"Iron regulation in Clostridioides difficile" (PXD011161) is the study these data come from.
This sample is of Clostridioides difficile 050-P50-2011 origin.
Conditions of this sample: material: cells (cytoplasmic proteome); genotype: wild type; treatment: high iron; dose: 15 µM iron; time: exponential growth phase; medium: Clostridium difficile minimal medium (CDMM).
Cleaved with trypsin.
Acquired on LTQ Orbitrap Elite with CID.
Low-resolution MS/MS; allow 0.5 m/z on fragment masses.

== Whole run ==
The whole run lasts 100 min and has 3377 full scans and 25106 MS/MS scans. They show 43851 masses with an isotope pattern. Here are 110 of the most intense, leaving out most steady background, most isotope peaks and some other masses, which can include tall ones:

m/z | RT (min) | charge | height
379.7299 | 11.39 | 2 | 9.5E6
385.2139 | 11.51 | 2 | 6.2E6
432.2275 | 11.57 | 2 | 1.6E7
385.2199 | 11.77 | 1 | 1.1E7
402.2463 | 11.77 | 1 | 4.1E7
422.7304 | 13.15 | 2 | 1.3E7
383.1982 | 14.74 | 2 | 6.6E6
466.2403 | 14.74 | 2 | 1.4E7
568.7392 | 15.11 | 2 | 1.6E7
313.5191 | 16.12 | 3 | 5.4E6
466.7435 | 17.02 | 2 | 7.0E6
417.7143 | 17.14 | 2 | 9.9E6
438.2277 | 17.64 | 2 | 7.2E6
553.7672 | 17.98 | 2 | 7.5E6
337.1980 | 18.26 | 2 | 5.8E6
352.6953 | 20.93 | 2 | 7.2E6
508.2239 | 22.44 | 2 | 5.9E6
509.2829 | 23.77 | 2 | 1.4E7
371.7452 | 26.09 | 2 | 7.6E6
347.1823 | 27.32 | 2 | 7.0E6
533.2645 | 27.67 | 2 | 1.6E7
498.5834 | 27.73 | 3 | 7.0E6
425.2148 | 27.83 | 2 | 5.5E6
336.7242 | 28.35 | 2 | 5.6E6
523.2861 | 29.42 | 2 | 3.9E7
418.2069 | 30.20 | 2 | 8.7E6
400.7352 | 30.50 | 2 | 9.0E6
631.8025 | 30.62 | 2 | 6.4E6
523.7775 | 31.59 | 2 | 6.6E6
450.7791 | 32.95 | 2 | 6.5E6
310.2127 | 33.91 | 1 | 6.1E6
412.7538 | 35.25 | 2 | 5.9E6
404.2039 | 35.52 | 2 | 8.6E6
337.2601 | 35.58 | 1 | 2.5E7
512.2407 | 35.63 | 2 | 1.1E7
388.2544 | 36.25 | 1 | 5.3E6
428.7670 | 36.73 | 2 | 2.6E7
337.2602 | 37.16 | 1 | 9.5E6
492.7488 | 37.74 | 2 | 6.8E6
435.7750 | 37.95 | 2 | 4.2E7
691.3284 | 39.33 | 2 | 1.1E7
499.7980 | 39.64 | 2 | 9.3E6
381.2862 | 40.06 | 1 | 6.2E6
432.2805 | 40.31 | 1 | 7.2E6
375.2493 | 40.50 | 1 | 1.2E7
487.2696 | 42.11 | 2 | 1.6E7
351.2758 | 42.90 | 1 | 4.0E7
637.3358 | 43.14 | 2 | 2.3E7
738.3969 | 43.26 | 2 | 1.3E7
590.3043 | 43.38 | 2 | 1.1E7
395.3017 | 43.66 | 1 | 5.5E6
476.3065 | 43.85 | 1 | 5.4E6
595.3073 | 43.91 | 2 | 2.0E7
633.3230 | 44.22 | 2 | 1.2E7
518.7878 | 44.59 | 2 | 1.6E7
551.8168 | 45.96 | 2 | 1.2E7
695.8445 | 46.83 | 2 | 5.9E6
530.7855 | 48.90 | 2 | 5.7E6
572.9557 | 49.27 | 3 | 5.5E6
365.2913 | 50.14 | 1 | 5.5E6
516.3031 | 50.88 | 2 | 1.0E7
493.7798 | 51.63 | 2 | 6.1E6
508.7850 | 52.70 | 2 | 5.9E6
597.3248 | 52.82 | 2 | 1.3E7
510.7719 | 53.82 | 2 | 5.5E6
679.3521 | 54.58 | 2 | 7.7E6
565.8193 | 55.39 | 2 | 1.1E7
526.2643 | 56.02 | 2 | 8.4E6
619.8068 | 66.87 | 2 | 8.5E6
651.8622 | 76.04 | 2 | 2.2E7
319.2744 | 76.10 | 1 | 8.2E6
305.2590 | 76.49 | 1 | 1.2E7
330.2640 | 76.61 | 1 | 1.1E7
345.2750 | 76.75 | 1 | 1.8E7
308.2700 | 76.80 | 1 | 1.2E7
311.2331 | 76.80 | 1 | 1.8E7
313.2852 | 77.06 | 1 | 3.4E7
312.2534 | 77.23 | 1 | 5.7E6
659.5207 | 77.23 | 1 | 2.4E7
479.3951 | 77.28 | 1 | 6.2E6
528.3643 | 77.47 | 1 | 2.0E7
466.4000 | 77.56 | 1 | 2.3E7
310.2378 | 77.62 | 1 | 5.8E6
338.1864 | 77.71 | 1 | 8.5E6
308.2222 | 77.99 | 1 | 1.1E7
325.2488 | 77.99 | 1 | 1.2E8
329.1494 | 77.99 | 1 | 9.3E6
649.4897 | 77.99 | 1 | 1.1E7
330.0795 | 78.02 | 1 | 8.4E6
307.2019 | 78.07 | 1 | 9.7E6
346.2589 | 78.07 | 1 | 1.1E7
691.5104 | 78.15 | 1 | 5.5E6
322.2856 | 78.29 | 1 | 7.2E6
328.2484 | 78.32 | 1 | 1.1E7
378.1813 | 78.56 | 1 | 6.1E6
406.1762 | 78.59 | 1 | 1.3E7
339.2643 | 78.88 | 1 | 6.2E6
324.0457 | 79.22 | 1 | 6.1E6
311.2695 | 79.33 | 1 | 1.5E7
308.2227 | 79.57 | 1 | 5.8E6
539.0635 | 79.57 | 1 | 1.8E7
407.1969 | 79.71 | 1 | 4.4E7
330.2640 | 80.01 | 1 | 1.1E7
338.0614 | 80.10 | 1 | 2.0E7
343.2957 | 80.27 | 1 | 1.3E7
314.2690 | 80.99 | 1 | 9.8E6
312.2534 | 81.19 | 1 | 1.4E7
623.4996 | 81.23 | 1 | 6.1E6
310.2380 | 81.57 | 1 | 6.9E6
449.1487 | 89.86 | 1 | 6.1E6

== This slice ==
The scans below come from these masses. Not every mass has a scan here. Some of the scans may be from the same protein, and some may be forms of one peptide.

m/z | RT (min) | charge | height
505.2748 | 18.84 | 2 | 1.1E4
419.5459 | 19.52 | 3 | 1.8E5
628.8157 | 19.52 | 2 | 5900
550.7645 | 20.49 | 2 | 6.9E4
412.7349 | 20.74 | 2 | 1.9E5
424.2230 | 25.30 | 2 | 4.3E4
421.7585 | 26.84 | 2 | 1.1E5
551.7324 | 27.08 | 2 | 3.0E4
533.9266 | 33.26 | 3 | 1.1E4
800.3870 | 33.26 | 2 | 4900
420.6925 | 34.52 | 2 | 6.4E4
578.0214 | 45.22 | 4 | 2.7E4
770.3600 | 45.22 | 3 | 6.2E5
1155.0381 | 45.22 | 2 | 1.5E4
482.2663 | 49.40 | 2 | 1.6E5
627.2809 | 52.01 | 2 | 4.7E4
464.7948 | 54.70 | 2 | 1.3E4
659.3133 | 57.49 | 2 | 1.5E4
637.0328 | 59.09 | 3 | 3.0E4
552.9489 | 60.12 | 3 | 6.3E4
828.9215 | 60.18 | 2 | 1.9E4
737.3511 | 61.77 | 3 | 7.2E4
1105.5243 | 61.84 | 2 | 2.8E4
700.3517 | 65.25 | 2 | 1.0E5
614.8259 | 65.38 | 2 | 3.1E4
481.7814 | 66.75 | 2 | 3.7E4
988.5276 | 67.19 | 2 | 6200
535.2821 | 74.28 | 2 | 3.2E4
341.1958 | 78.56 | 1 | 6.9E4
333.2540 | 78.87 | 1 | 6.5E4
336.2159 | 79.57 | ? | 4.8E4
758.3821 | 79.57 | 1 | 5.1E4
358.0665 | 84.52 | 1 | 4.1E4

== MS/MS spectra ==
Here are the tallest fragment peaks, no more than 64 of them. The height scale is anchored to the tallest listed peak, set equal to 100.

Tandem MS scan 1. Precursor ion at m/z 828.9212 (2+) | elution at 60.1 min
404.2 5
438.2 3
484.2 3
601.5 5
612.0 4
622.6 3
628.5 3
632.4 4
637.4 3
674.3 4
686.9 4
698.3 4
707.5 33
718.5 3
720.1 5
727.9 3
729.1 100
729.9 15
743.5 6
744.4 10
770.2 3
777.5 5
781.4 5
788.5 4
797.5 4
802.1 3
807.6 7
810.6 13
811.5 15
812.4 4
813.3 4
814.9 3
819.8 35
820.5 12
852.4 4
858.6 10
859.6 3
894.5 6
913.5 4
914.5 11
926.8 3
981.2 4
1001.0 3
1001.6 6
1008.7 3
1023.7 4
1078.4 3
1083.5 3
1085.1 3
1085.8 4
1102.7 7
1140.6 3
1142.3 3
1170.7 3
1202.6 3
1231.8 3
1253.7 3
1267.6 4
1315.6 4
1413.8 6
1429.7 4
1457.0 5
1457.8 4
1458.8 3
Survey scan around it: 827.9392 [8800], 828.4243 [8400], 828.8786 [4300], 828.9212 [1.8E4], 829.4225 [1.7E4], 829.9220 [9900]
Best candidate: ENPDVEDILLDKEK, very likely, 90%
Protein: DUF975 family protein (KRQ00_003307, A0A9P3U011)
Identified fragments: [(404.2, "y3+"), (438.2, "b4-H2O+"), (632.4, "y5+"), (707.5, "y12++"), (781.4, "b7-H2O+"), (819.8, "precursor-H2O++"), (858.6, "y7+"), (859.6, "y7+ isotope"), (894.5, "b8-H2O+"), (1102.7, "y9+"), (1253.7, "b11+"), (1413.8, "y12+")]

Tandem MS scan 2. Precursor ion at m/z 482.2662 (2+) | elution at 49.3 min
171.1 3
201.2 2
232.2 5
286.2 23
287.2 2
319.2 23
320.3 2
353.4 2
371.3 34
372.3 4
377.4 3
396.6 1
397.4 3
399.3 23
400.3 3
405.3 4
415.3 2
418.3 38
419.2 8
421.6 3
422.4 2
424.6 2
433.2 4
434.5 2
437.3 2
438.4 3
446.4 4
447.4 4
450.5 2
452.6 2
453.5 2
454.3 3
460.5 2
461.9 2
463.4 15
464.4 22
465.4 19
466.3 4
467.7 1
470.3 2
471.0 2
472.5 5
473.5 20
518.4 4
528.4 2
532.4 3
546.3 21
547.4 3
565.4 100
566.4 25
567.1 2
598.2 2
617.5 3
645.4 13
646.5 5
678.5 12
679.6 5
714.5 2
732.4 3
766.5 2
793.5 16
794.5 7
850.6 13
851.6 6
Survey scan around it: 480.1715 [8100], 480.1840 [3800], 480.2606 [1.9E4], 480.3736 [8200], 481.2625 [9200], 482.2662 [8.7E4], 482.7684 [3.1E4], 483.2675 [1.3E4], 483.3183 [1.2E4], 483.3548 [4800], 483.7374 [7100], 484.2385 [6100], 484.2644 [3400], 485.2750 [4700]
Best candidate: IGDIFVSGR, near certain, 99%
Protein: DUF975 family protein (KRQ00_003307, A0A9P3U011)
Identified fragments: [(171.1, "b2+"), (232.2, "y2+"), (286.2, "b3+"), (319.2, "y3+"), (371.3, "a4+"), (399.3, "b4+"), (418.3, "y4+"), (419.2, "y4+ isotope"), (473.5, "precursor-H2O++"), (546.3, "b5+"), (565.4, "y5+"), (566.4, "y5+ isotope"), (645.4, "b6+"), (646.5, "b6+ isotope"), (678.5, "y6+"), (679.6, "y6+ isotope"), (714.5, "b7-H2O+"), (732.4, "b7+"), (793.5, "y7+"), (794.5, "y7+ isotope"), (850.6, "y8+"), (851.6, "y8+ isotope")]

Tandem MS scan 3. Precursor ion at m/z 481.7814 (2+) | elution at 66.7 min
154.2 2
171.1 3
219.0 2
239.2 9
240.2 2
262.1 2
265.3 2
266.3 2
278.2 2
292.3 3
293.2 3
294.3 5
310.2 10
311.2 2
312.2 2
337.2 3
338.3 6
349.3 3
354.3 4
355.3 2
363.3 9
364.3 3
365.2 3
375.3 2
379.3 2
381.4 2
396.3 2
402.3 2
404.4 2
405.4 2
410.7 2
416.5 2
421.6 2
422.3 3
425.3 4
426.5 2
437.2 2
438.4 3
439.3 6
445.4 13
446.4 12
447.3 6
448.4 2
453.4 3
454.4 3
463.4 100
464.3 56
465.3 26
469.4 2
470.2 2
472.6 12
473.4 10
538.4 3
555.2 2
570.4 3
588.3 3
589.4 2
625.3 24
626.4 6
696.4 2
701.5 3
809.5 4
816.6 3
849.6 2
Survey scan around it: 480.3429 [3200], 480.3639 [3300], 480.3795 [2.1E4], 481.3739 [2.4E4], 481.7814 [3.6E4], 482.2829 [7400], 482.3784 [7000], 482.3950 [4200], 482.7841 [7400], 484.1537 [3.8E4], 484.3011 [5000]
Best candidate: ITIPLYDK, toss-up, 55%; IDFIVIDK, long shot, 10%
More than one sequence is compatible with the scan.
Protein: Beta-lactamase inducer (blaR1_4, A0AAX3H1W6), if the peptide is right
Identified fragments, assuming the first: [(262.1, "y2+"), (310.2, "b3-H2O+"), (472.6, "precursor-H2O++"), (701.5, "b6+"), (816.6, "b7+")]

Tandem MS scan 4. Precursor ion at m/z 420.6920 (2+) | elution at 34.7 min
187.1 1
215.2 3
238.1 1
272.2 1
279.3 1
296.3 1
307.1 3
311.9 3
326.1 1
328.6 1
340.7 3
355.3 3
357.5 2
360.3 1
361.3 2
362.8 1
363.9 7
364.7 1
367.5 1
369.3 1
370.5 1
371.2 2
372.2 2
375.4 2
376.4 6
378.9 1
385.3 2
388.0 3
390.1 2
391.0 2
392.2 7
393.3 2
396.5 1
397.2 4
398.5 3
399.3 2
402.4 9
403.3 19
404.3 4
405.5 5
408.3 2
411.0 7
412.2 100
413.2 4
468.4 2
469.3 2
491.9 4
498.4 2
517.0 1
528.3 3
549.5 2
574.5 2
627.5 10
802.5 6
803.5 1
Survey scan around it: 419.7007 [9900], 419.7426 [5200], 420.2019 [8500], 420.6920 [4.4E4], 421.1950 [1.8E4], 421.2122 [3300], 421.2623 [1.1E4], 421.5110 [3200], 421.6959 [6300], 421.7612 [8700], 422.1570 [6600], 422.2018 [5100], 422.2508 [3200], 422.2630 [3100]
Best candidate: no peptide assigned

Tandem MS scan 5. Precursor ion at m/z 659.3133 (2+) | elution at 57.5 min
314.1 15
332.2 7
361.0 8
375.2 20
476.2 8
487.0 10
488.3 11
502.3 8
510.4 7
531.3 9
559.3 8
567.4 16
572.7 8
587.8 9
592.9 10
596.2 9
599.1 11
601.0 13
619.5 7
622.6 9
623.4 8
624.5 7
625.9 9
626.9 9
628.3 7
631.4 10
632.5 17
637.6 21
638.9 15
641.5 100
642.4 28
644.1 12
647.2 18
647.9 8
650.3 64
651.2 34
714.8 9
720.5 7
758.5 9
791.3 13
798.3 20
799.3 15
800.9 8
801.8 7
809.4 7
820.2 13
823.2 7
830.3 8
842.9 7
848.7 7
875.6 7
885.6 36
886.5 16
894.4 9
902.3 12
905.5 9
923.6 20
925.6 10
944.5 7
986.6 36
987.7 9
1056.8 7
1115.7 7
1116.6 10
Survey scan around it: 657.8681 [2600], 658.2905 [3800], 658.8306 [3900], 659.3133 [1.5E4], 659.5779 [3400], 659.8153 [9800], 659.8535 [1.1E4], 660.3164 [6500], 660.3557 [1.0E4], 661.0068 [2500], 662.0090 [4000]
Best candidate: DSETSFYIIDK, near certain, 99%
Protein: Putative diguanylate kinase signaling protein (BN1096_560091, A0A069AAI2)
Identified fragments: [(314.1, "b3-H2O+"), (332.2, "b3+"), (375.2, "y3+"), (488.3, "y4+"), (502.3, "b5-H2O+"), (650.3, "precursor-H2O++"), (798.3, "y6+"), (830.3, "b7+"), (885.6, "y7+"), (886.5, "y7+ isotope"), (986.6, "y8+"), (987.7, "y8+ isotope"), (1115.7, "y9+")]

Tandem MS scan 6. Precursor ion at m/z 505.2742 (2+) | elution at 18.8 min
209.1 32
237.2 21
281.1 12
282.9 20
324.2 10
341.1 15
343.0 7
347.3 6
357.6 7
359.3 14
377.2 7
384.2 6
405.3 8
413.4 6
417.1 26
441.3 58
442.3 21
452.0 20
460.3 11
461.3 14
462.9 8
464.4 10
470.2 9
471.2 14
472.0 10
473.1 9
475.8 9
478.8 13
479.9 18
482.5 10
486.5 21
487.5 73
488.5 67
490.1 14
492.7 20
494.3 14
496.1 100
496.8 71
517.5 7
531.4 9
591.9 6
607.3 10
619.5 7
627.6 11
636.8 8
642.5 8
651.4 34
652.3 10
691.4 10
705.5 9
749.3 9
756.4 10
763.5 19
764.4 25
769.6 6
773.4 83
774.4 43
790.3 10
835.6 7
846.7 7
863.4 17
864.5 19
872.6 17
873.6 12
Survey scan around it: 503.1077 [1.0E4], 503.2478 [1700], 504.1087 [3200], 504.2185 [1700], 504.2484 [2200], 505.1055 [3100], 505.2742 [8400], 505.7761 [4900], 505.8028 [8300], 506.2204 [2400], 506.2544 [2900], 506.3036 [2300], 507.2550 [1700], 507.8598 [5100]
Best candidate: HVNQGDLVK, near certain, 99%
Protein: PTS system transporter subunit IIABC (bglF_5, A0AB74R5X6)
Identified fragments: [(209.1, "a2+"), (237.2, "b2+"), (359.3, "y3+"), (461.3, "b4-H2O+"), (496.1, "precursor-H2O++"), (531.4, "y5+"), (651.4, "b6+"), (652.3, "b6+ isotope"), (756.4, "y7-NH3+"), (764.4, "b7+"), (773.4, "y7+"), (774.4, "y7+ isotope"), (835.6, "a8+"), (863.4, "b8+"), (872.6, "y8+"), (873.6, "y8+ isotope")]

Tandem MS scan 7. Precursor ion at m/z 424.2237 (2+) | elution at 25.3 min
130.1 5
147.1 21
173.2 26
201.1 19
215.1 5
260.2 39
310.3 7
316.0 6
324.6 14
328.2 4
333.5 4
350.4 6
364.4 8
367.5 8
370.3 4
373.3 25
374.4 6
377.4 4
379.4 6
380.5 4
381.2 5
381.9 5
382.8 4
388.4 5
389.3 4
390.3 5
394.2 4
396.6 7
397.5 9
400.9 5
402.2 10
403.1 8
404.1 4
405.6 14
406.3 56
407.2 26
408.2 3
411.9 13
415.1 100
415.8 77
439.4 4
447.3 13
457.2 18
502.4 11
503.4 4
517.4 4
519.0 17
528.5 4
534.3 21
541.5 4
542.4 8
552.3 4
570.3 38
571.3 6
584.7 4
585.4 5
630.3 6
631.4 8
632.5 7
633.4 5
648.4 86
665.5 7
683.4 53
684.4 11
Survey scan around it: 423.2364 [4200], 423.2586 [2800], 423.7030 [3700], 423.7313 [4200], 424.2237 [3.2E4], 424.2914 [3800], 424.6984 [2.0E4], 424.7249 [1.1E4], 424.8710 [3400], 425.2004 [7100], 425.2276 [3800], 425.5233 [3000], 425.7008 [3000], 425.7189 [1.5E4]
Best candidate: ESEEIIK, very likely, 85%
Protein: PTS glucose transporter subunit IIA (KRQ00_001811, A0A9P3TY33)
Identified fragments: [(130.1, "y1-NH3+"), (147.1, "y1+"), (260.2, "y2+"), (328.2, "b3-H2O+"), (373.3, "y3+"), (374.4, "y3+ isotope"), (415.1, "precursor-H2O++"), (457.2, "b4-H2O+"), (502.4, "y4+"), (503.4, "y4+ isotope"), (570.3, "b5-H2O+"), (571.3, "b5-H2O+ isotope"), (631.4, "y5+"), (683.4, "b6-H2O+"), (684.4, "b6-H2O+ isotope")]

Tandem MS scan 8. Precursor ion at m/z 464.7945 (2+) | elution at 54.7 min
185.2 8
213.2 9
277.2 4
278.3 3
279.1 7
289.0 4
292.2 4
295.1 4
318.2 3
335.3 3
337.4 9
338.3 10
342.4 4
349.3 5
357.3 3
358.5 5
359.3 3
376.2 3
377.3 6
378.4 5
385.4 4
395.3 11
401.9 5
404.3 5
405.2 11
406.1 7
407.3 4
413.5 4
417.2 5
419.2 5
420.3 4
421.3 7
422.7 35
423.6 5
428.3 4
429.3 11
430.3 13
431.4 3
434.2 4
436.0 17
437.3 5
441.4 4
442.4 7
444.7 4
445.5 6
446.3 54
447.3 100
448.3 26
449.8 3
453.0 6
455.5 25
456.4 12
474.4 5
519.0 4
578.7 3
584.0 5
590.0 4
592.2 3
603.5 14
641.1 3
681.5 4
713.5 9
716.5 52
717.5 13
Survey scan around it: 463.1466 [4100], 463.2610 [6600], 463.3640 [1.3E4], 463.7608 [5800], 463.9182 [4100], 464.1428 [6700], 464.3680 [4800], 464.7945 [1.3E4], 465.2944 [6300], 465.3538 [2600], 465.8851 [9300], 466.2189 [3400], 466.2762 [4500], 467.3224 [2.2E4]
Best candidate: no reliable match

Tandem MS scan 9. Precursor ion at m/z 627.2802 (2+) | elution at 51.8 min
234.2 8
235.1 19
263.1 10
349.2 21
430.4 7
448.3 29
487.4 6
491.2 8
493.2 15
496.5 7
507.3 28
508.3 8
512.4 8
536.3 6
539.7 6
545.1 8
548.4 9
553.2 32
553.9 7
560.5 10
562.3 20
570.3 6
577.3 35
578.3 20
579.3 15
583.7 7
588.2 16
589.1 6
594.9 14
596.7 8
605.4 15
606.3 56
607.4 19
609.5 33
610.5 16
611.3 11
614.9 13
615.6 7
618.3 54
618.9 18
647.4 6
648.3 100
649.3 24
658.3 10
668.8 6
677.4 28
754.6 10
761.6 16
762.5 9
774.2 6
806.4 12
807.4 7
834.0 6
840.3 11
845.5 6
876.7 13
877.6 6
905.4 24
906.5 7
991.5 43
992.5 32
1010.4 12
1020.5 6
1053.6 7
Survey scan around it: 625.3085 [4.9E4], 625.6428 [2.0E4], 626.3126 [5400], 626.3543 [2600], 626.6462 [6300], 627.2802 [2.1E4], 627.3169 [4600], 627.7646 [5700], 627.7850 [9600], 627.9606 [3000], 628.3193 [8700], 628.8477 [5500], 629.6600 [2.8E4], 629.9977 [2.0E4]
Best candidate: DFDDIAEVDSK, near certain, 99%
Protein: Membrane protein (CD630_00290, Q18CB1)
Identified fragments: [(234.2, "y2+"), (235.1, "a2+"), (263.1, "b2+"), (349.2, "y3+"), (448.3, "y4+"), (493.2, "b4+"), (496.5, "y9++"), (577.3, "y5+"), (606.3, "b5+"), (607.4, "b5+ isotope"), (618.3, "precursor-H2O++"), (648.3, "y6+"), (649.3, "y6+ isotope"), (677.4, "b6+"), (761.6, "y7+"), (762.5, "y7+ isotope"), (806.4, "b7+"), (807.4, "b7+ isotope"), (905.4, "b8+"), (906.5, "b8+ isotope"), (991.5, "y9+"), (992.5, "y9+ isotope"), (1020.5, "b9+")]

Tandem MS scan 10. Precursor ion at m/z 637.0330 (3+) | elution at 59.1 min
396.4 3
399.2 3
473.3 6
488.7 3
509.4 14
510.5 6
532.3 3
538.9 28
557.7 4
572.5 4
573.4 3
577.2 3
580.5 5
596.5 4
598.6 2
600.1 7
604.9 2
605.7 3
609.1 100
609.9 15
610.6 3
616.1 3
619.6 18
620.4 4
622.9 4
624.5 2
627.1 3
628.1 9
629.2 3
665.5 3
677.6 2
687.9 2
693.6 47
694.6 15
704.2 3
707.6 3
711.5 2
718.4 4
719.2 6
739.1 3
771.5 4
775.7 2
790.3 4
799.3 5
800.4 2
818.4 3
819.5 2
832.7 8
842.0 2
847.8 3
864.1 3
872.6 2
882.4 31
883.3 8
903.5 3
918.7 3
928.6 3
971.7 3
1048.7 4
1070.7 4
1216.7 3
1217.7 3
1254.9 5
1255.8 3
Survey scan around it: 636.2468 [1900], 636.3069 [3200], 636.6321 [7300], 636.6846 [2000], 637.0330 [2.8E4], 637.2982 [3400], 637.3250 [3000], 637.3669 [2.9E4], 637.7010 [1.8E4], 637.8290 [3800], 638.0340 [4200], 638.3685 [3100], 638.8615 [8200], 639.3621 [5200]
Best candidate: AIKPVAIPGEDM(ox)VVQVVK, near certain, 99%
Protein: Membrane protein (CD630_00290, Q18CB1)
Identified fragments: [(509.4, "b5+"), (510.5, "b5+ isotope"), (572.5, "y5+"), (580.5, "b6+"), (609.1, "y11++"), (619.6, "b12++"), (693.6, "b7+"), (694.6, "b7+ isotope"), (832.7, "b16++"), (847.8, "b9+"), (882.4, "b17++"), (1216.7, "y11+")]

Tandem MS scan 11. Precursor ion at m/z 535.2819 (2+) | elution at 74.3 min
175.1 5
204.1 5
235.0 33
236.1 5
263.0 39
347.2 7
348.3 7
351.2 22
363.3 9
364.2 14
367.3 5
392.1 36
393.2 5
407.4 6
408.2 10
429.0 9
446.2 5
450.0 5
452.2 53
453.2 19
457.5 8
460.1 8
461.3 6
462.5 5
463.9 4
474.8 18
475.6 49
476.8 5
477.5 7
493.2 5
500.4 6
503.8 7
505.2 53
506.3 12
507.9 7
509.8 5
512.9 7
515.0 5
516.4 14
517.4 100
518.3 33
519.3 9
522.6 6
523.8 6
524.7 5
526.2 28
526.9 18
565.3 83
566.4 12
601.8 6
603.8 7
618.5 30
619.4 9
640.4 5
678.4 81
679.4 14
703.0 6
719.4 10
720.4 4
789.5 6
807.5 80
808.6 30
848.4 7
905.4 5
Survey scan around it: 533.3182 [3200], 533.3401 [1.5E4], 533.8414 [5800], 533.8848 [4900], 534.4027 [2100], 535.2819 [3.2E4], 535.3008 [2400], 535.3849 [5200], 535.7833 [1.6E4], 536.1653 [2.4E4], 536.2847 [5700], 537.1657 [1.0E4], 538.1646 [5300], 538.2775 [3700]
Best candidate: DFEILTFGK, near certain, 99%
Protein: Membrane protein (CD630_00290, Q18CB1)
Identified fragments: [(204.1, "y2+"), (235.0, "a2+"), (263.0, "b2+"), (351.2, "y3+"), (364.2, "a3+"), (392.1, "b3+"), (393.2, "b3+ isotope"), (452.2, "y4+"), (453.2, "y4+ isotope"), (505.2, "b4+"), (506.3, "b4+ isotope"), (526.2, "precursor-H2O++"), (565.3, "y5+"), (566.4, "y5+ isotope"), (678.4, "y6+"), (679.4, "y6+ isotope"), (719.4, "b6+"), (720.4, "b6+ isotope"), (789.5, "y7-H2O+"), (807.5, "y7+"), (808.6, "y7+ isotope"), (848.4, "b7-H2O+"), (905.4, "b8-H2O+")]

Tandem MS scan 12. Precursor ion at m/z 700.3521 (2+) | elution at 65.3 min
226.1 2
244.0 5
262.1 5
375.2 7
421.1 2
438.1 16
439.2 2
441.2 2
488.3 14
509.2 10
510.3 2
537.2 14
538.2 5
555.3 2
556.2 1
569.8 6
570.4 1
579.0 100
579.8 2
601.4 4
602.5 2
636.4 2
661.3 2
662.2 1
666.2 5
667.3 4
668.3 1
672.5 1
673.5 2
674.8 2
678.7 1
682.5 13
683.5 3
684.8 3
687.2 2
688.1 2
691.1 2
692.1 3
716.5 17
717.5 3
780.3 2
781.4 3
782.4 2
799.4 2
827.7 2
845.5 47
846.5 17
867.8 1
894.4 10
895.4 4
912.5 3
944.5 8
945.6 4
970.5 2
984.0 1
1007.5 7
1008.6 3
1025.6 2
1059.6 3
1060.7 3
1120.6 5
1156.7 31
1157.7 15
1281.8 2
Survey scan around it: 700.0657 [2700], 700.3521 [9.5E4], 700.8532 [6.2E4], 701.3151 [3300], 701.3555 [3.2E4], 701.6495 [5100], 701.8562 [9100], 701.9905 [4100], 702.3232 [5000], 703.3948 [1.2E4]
Compared with scan 1, this peptide measures about 257.14 Da lighter. Moved by the same mass, divided by the ion's charge: scan 1's y5+ to 375.2 (y3+ here), y7+ to 601.4 (y5+ here), y9+ to 845.5 (y7+ here), y12+ to 1156.7 (y10+ here), y12++ to 579.0 (y10++ here).
Best candidate: ENPDVEDILLDK, near certain, 99%
Protein: DUF975 family protein (KRQ00_003307, A0A9P3U011)
Identified fragments: [(262.1, "y2+"), (375.2, "y3+"), (438.1, "b4-H2O+"), (488.3, "y4+"), (537.2, "b5-H2O+"), (555.3, "b5+"), (579.0, "y10++"), (601.4, "y5+"), (602.5, "y5+ isotope"), (666.2, "b6-H2O+"), (716.5, "y6+"), (717.5, "y6+ isotope"), (781.4, "b7-H2O+"), (782.4, "b7-H2O+ isotope"), (799.4, "b7+"), (845.5, "y7+"), (846.5, "y7+ isotope"), (894.4, "b8-H2O+"), (912.5, "b8+"), (944.5, "y8+"), (945.6, "y8+ isotope"), (1007.5, "b9-H2O+"), (1008.6, "b9-H2O+ isotope"), (1059.6, "y9+"), (1120.6, "b10-H2O+"), (1156.7, "y10+"), (1157.7, "y10+ isotope")]

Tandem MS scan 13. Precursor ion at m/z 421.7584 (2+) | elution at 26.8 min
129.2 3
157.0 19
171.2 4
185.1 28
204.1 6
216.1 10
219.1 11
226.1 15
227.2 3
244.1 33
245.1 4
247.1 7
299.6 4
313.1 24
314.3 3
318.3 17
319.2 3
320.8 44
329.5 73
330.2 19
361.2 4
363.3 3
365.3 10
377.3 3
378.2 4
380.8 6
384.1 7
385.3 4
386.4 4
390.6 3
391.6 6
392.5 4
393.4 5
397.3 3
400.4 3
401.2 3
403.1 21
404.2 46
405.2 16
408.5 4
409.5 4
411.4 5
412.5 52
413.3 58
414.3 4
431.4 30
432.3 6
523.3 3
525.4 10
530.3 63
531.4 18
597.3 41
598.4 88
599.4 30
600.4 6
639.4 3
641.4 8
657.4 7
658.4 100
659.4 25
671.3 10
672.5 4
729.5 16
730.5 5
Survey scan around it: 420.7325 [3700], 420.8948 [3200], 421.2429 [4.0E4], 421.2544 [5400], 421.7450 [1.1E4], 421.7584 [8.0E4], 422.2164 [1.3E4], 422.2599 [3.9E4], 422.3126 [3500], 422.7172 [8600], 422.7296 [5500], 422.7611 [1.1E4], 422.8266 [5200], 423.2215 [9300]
Best candidate: LAQVLNGK, near certain, 99%
Protein: Membrane protein (CD630_00290, Q18CB1)
Identified fragments: [(129.2, "y1-H2O+"), (157.0, "a2+"), (185.1, "b2+"), (204.1, "y2+"), (216.1, "y4++"), (313.1, "b3+"), (318.3, "y3+"), (365.3, "y7++"), (431.4, "y4+"), (432.3, "y4+ isotope"), (525.4, "b5+"), (530.3, "y5+"), (531.4, "y5+ isotope"), (639.4, "b6+"), (641.4, "y6-NH3+"), (658.4, "y6+"), (659.4, "y6+ isotope"), (729.5, "y7+"), (730.5, "y7+ isotope")]

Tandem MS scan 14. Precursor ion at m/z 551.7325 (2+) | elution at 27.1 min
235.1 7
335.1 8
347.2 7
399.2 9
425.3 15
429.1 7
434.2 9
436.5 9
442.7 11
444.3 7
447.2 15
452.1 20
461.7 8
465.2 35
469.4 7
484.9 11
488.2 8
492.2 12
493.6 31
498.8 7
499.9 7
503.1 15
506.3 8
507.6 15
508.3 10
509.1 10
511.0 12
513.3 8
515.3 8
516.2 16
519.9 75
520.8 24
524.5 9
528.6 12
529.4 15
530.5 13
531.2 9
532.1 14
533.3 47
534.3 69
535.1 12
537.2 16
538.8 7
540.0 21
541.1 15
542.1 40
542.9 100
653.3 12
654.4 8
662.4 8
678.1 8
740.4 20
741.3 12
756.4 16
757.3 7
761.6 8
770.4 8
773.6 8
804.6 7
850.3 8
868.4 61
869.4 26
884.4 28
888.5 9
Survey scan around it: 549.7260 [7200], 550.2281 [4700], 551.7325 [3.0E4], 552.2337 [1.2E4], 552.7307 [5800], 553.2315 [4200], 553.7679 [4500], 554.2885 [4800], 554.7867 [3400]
Best candidate: SM(ox)GASLDMM(ox)K, toss-up, 55%; SM(ox)GASLDM(ox)MK, toss-up, 40%
Too few site-determining ions to place the modification firmly.
Protein: DUF975 family protein (KRQ00_003307, A0A9P3U011)
Identified fragments, assuming the first: [(235.1, "b2+"), (335.1, "a4+"), (425.3, "y3+"), (508.3, "y9++"), (540.0, "y4+"), (542.9, "precursor-H2O++"), (653.3, "y5+"), (678.1, "b7+"), (740.4, "y6+"), (741.3, "y6+ isotope"), (850.3, "y8-H2O+"), (868.4, "y8+"), (869.4, "y8+ isotope")]

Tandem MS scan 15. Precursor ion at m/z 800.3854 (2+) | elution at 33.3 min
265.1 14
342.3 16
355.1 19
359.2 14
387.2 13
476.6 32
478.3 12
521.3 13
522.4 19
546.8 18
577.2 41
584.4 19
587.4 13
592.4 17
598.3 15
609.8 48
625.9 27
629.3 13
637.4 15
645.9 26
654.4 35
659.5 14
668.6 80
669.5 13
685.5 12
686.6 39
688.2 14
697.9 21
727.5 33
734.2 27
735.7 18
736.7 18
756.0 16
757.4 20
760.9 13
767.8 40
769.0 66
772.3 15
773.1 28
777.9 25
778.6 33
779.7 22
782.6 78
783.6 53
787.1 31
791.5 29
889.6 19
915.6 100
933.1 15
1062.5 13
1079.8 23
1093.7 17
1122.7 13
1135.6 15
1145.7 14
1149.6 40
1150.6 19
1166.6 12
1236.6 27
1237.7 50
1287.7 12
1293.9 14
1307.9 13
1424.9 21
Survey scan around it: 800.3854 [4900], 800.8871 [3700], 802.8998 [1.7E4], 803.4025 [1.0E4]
Best candidate: TYVSAYHSTNLSEK, near certain, 99%
Protein: N-acetylmuramoyl-L-alanine amidase,autolysin (lytC_6, A0A069AIN2)
Identified fragments: [(265.1, "b2+"), (476.6, "y4+"), (522.4, "b5+"), (668.6, "y12++"), (685.5, "b6+"), (727.5, "b13++"), (778.6, "y7+"), (791.5, "precursor-H2O++"), (915.6, "y8+"), (1149.6, "y10+"), (1150.6, "y10+ isotope"), (1236.6, "y11+"), (1237.7, "b11+")]

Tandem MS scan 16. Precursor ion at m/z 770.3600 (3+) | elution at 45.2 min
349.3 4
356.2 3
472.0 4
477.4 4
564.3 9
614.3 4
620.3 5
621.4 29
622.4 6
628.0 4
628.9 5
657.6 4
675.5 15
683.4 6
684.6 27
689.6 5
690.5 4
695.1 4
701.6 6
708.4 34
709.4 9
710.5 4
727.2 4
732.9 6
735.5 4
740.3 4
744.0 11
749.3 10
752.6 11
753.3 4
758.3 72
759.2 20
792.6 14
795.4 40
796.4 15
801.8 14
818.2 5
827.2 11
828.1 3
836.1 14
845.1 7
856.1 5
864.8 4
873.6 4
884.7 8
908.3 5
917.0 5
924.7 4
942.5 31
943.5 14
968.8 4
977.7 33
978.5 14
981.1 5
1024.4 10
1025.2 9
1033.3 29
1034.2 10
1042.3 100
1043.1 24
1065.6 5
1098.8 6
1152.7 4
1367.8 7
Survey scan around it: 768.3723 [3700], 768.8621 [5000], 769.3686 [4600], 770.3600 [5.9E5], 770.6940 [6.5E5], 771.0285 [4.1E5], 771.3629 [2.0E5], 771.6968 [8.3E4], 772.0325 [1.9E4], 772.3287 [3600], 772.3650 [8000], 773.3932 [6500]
Best candidate: LLEGEDAHLSSSQFSSGSQSSR, near certain, 99%
Protein: Keratin, type I cytoskeletal 14 (KRT14, P02533, Homo sapiens) (or a close relative), a common contaminant
Identified fragments: [(349.3, "y3+"), (356.2, "b3+"), (477.4, "y4+"), (564.3, "y5+"), (620.3, "b12++"), (621.4, "y6+"), (622.4, "y6+ isotope"), (675.5, "b13-H2O++"), (684.6, "b13++"), (708.4, "y7+"), (709.4, "y7+ isotope"), (758.3, "b14++"), (792.6, "b15-H2O++"), (795.4, "y8+"), (796.4, "y8+ isotope"), (801.8, "b15++"), (827.2, "y16++"), (836.1, "b16-H2O++"), (845.1, "b16++"), (873.6, "b17++"), (884.7, "y17++"), (917.0, "b18++"), (942.5, "y9+"), (943.5, "y9+ isotope"), (977.7, "y19++"), (981.1, "b19++"), (1024.4, "b20++"), (1042.3, "y20++"), (1065.6, "b10+"), (1098.8, "y21++"), (1152.7, "b11+"), (1367.8, "b13+")]

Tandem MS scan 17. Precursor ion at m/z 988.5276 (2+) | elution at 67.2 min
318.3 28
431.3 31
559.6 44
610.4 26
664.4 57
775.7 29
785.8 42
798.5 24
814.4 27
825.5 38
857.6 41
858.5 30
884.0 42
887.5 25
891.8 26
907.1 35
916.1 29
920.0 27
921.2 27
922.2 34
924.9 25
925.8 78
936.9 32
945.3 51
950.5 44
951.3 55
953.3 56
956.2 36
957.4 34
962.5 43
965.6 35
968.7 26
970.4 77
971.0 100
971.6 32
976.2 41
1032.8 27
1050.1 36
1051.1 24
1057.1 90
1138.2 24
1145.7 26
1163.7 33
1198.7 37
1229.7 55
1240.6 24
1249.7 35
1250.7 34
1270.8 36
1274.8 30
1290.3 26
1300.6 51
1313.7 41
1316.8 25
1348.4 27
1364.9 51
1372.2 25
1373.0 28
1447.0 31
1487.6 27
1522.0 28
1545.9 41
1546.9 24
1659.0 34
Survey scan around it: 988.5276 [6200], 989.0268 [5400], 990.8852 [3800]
Best candidate: DVLSVVNSGGQYQVVIGNK, very likely, 90%
Protein: PTS glucose transporter subunit IIA (KRQ00_001811, A0A9P3TY33)
Identified fragments: [(318.3, "y3+"), (431.3, "y4+"), (814.4, "b8+"), (1145.7, "y11-NH3+"), (1249.7, "y12+"), (1250.7, "y12+ isotope"), (1545.9, "b15+"), (1546.9, "b15+ isotope"), (1659.0, "b16+")]

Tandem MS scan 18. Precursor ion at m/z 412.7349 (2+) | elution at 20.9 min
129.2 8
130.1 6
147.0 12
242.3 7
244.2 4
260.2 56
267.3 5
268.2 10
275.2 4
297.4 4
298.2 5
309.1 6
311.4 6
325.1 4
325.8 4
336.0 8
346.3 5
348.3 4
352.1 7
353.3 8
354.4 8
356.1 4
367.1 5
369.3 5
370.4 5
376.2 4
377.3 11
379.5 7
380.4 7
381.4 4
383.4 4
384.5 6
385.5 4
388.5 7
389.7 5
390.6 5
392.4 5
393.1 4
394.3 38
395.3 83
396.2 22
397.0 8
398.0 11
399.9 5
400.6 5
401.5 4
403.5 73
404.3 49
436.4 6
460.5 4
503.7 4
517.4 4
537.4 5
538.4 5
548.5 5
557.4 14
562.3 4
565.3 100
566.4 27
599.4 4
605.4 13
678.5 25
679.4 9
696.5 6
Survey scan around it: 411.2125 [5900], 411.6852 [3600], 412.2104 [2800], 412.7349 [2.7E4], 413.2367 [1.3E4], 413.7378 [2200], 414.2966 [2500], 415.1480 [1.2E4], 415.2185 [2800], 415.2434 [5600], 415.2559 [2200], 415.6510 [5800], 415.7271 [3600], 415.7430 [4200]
Best candidate: (pyro)-QRPAEIK, likely, 65%
Protein: Keratin, type I cytoskeletal 14 (KRT14, P02533, Homo sapiens) (or a close relative), a common contaminant, if the peptide is right
Identified fragments: [(129.2, "y1-H2O+"), (147.0, "y1+"), (242.3, "y2-H2O+"), (260.2, "y2+"), (268.2, "b2+"), (348.3, "b3-NH3+"), (403.5, "precursor-H2O++"), (436.4, "b4+"), (557.4, "y5+"), (565.3, "b5+"), (566.4, "b5+ isotope"), (678.5, "b6+"), (679.4, "b6+ isotope"), (696.5, "y6-NH3+")]

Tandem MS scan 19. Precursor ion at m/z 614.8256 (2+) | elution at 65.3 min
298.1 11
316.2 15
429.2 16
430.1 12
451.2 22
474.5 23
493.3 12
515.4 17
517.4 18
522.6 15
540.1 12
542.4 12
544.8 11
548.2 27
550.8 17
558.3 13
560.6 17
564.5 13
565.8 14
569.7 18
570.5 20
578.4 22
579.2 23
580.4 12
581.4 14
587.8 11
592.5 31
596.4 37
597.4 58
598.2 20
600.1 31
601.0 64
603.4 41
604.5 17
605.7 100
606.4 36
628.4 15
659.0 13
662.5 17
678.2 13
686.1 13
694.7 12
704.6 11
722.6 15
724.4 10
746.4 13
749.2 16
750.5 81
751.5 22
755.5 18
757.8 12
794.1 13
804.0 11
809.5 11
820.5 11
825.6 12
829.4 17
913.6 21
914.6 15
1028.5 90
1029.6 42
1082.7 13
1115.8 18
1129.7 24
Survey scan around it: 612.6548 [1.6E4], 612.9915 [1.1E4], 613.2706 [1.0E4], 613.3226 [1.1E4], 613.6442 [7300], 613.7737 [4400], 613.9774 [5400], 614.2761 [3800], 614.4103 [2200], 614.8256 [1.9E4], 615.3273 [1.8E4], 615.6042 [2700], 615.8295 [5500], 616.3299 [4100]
Best candidate: VTDYFETIIK, near certain, 99%
Protein: PTS glucose transporter subunit IIA (KRQ00_001811, A0A9P3TY33)
Identified fragments: [(298.1, "b3-H2O+"), (316.2, "b3+"), (474.5, "y4+"), (603.4, "y5+"), (604.5, "y5+ isotope"), (605.7, "precursor-H2O++"), (750.5, "y6+"), (751.5, "y6+ isotope"), (755.5, "b6+"), (913.6, "y7+"), (914.6, "y7+ isotope"), (1028.5, "y8+"), (1029.6, "y8+ isotope"), (1082.7, "b9+"), (1129.7, "y9+")]

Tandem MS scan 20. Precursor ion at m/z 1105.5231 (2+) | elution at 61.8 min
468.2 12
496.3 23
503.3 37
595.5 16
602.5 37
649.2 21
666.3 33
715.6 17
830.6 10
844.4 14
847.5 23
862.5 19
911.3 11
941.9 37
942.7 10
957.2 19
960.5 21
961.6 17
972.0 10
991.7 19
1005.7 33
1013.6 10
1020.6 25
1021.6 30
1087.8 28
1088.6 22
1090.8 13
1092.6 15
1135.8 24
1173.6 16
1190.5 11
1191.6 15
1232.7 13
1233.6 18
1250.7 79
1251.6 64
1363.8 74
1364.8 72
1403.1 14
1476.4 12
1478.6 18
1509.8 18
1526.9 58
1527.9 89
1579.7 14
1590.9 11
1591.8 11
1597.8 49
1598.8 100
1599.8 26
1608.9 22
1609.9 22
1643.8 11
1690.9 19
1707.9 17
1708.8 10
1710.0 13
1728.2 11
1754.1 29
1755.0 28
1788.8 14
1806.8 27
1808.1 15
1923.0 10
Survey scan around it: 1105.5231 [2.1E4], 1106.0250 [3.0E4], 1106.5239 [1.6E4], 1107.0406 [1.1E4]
Best candidate: EAQQGVAYLDDGTM(ox)IVVDGGR, near certain, 99%
Protein: Membrane protein (CD630_00290, Q18CB1)
Identified fragments: [(496.3, "b5-H2O+"), (503.3, "y5+"), (595.5, "b6-H2O+"), (602.5, "y6+"), (715.6, "y7+"), (830.6, "b8-NH3+"), (847.5, "b8+"), (862.5, "y8+"), (941.9, "y18++"), (960.5, "b9+"), (1005.7, "y19++"), (1020.6, "y10+"), (1135.8, "y11+"), (1173.6, "b11-NH3+"), (1232.7, "y12-H2O+"), (1250.7, "y12+"), (1251.6, "y12+ isotope"), (1363.8, "y13+"), (1364.8, "y13+ isotope"), (1509.8, "y14-NH3+"), (1526.9, "y14+"), (1590.9, "b15-H2O+"), (1597.8, "y15+"), (1608.9, "b15+"), (1609.9, "b15+ isotope"), (1690.9, "b16-NH3+"), (1707.9, "b16+"), (1708.8, "b16+ isotope"), (1754.1, "y17+"), (1755.0, "y17+ isotope")]

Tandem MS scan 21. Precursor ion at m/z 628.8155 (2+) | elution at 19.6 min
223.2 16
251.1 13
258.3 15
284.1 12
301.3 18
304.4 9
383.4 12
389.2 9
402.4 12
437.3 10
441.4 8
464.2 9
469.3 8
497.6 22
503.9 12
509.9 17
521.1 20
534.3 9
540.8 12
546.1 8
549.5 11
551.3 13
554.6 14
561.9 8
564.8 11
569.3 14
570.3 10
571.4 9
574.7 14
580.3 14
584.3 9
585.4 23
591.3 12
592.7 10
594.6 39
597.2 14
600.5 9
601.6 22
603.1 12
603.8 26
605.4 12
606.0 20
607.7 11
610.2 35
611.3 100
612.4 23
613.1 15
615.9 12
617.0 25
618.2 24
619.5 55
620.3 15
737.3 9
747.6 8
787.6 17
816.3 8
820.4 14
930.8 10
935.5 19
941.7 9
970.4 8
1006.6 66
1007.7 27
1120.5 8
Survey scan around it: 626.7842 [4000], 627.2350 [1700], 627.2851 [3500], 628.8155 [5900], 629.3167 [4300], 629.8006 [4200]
Best candidate: HIADSSDDLKR, very likely, 85%
Protein: Membrane protein (CD630_00290, Q18CB1)
Identified fragments: [(223.2, "a2+"), (251.1, "b2+"), (437.3, "b4+"), (503.9, "y9++"), (611.3, "b6+"), (612.4, "b6+ isotope"), (619.5, "precursor-H2O++"), (820.4, "y7+"), (935.5, "y8+"), (1006.6, "y9+"), (1007.7, "y9+ isotope")]

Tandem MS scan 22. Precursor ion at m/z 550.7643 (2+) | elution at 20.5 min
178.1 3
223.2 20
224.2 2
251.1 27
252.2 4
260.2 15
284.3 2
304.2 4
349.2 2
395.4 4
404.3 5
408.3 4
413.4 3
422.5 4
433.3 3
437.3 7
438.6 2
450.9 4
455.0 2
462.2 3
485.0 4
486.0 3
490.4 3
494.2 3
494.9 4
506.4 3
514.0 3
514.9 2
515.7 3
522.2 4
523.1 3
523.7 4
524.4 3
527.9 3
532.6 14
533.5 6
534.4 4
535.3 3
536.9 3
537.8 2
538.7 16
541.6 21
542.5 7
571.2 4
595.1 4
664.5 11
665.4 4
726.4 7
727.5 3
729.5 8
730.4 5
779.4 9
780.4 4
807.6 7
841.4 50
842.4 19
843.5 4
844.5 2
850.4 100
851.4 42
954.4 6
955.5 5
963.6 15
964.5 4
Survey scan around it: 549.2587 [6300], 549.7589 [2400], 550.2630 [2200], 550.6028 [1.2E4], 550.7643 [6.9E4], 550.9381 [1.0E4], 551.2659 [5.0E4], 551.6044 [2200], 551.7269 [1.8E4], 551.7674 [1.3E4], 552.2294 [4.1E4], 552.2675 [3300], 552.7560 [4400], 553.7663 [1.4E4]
Against scan 21, the neutral mass is about 156.10 Da lighter. The peaks in common include scan 21's b2+ and b4+. Shifted by that mass: that scan's y7+ to 664.5 (y6+ here), y8+ to 779.4 (y7+ here), y9+ to 850.4 (y8+ here).
Best candidate: HIADSSDDLK, near certain, 99%
Protein: Membrane protein (CD630_00290, Q18CB1)
Identified fragments: [(223.2, "a2+"), (251.1, "b2+"), (260.2, "y2+"), (304.2, "b3-H2O+"), (437.3, "b4+"), (490.4, "y4+"), (524.4, "b5+"), (541.6, "precursor-H2O++"), (664.5, "y6+"), (665.4, "y6+ isotope"), (726.4, "b7+"), (727.5, "b7+ isotope"), (779.4, "y7+"), (780.4, "y7+ isotope"), (841.4, "b8+"), (842.4, "b8+ isotope"), (850.4, "y8+"), (851.4, "y8+ isotope"), (954.4, "b9+"), (963.6, "y9+"), (964.5, "y9+ isotope")]

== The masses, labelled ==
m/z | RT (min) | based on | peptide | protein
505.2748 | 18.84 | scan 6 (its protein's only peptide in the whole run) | HVNQGDLVK | PTS system transporter subunit IIABC (A0AB74R5X6) (rests on one peptide)
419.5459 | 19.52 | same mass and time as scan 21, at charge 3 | HIADSSDDLKR | Membrane protein (Q18CB1)
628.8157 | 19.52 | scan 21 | HIADSSDDLKR | Membrane protein (Q18CB1)
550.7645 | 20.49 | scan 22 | HIADSSDDLK | Membrane protein (Q18CB1)
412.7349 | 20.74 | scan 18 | (pyro)-QRPAEIK (uncertain) | KRT14 of Homo sapiens (or a close relative), a contaminant, if the peptide is right
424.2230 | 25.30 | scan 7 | ESEEIIK | PTS glucose transporter subunit IIA (A0A9P3TY33)
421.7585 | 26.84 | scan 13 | LAQVLNGK | Membrane protein (Q18CB1)
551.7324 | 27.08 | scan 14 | SM(ox)GASLDMM(ox)K (site uncertain) | DUF975 family protein (A0A9P3U011)
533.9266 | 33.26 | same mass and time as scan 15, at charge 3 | TYVSAYHSTNLSEK | N-acetylmuramoyl-L-alanine amidase,autolysin (A0A069AIN2)
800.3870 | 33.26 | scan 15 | TYVSAYHSTNLSEK | N-acetylmuramoyl-L-alanine amidase,autolysin (A0A069AIN2)
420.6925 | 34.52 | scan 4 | no label | -
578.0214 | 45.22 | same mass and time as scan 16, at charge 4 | LLEGEDAHLSSSQFSSGSQSSR | KRT14 of Homo sapiens (or a close relative), a contaminant
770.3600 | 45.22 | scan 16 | LLEGEDAHLSSSQFSSGSQSSR | KRT14 of Homo sapiens (or a close relative), a contaminant
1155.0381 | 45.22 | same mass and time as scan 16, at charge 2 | LLEGEDAHLSSSQFSSGSQSSR | KRT14 of Homo sapiens (or a close relative), a contaminant
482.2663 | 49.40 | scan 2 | IGDIFVSGR | DUF975 family protein (A0A9P3U011)
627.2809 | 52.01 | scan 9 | DFDDIAEVDSK | Membrane protein (Q18CB1)
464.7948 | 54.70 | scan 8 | no label | -
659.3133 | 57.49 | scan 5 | DSETSFYIIDK | Putative diguanylate kinase signaling protein (A0A069AAI2)
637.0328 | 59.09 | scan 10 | AIKPVAIPGEDM(ox)VVQVVK | Membrane protein (Q18CB1)
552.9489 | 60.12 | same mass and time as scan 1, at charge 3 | ENPDVEDILLDKEK | DUF975 family protein (A0A9P3U011)
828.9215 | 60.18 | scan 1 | ENPDVEDILLDKEK | DUF975 family protein (A0A9P3U011)
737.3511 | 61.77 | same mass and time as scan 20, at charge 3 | EAQQGVAYLDDGTM(ox)IVVDGGR | Membrane protein (Q18CB1)
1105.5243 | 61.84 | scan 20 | EAQQGVAYLDDGTM(ox)IVVDGGR | Membrane protein (Q18CB1)
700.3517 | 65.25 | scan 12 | ENPDVEDILLDK | DUF975 family protein (A0A9P3U011)
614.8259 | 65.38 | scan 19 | VTDYFETIIK | PTS glucose transporter subunit IIA (A0A9P3TY33)
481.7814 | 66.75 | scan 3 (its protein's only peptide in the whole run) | ITIPLYDK (uncertain) | Beta-lactamase inducer (A0AAX3H1W6), if the peptide is right (rests on one peptide)
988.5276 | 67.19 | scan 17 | DVLSVVNSGGQYQVVIGNK | PTS glucose transporter subunit IIA (A0A9P3TY33)
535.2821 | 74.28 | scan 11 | DFEILTFGK | Membrane protein (Q18CB1)
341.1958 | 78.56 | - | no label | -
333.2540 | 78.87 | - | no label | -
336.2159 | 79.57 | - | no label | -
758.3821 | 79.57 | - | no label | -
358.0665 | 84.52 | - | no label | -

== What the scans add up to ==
- Scans 1, 2, 12 and 14: 4 peptides of DUF975 family protein (KRQ00_003307, A0A9P3U011). These scans cover residues 77-85, 183-192 and 241-254 of its 259 residues.
- Scans 7, 17 and 19: 3 peptides of PTS glucose transporter subunit IIA (KRQ00_001811, A0A9P3TY33). These scans cover residues 6-12 and 50-78 of its 613 residues.
- Scans 9, 10, 11, 13, 20, 21 and 22: 7 peptides of Membrane protein (CD630_00290, Q18CB1). These scans cover residues 28-36, 208-218, 245-255, 259-266, 294-311 and 315-335 of its 364 residues.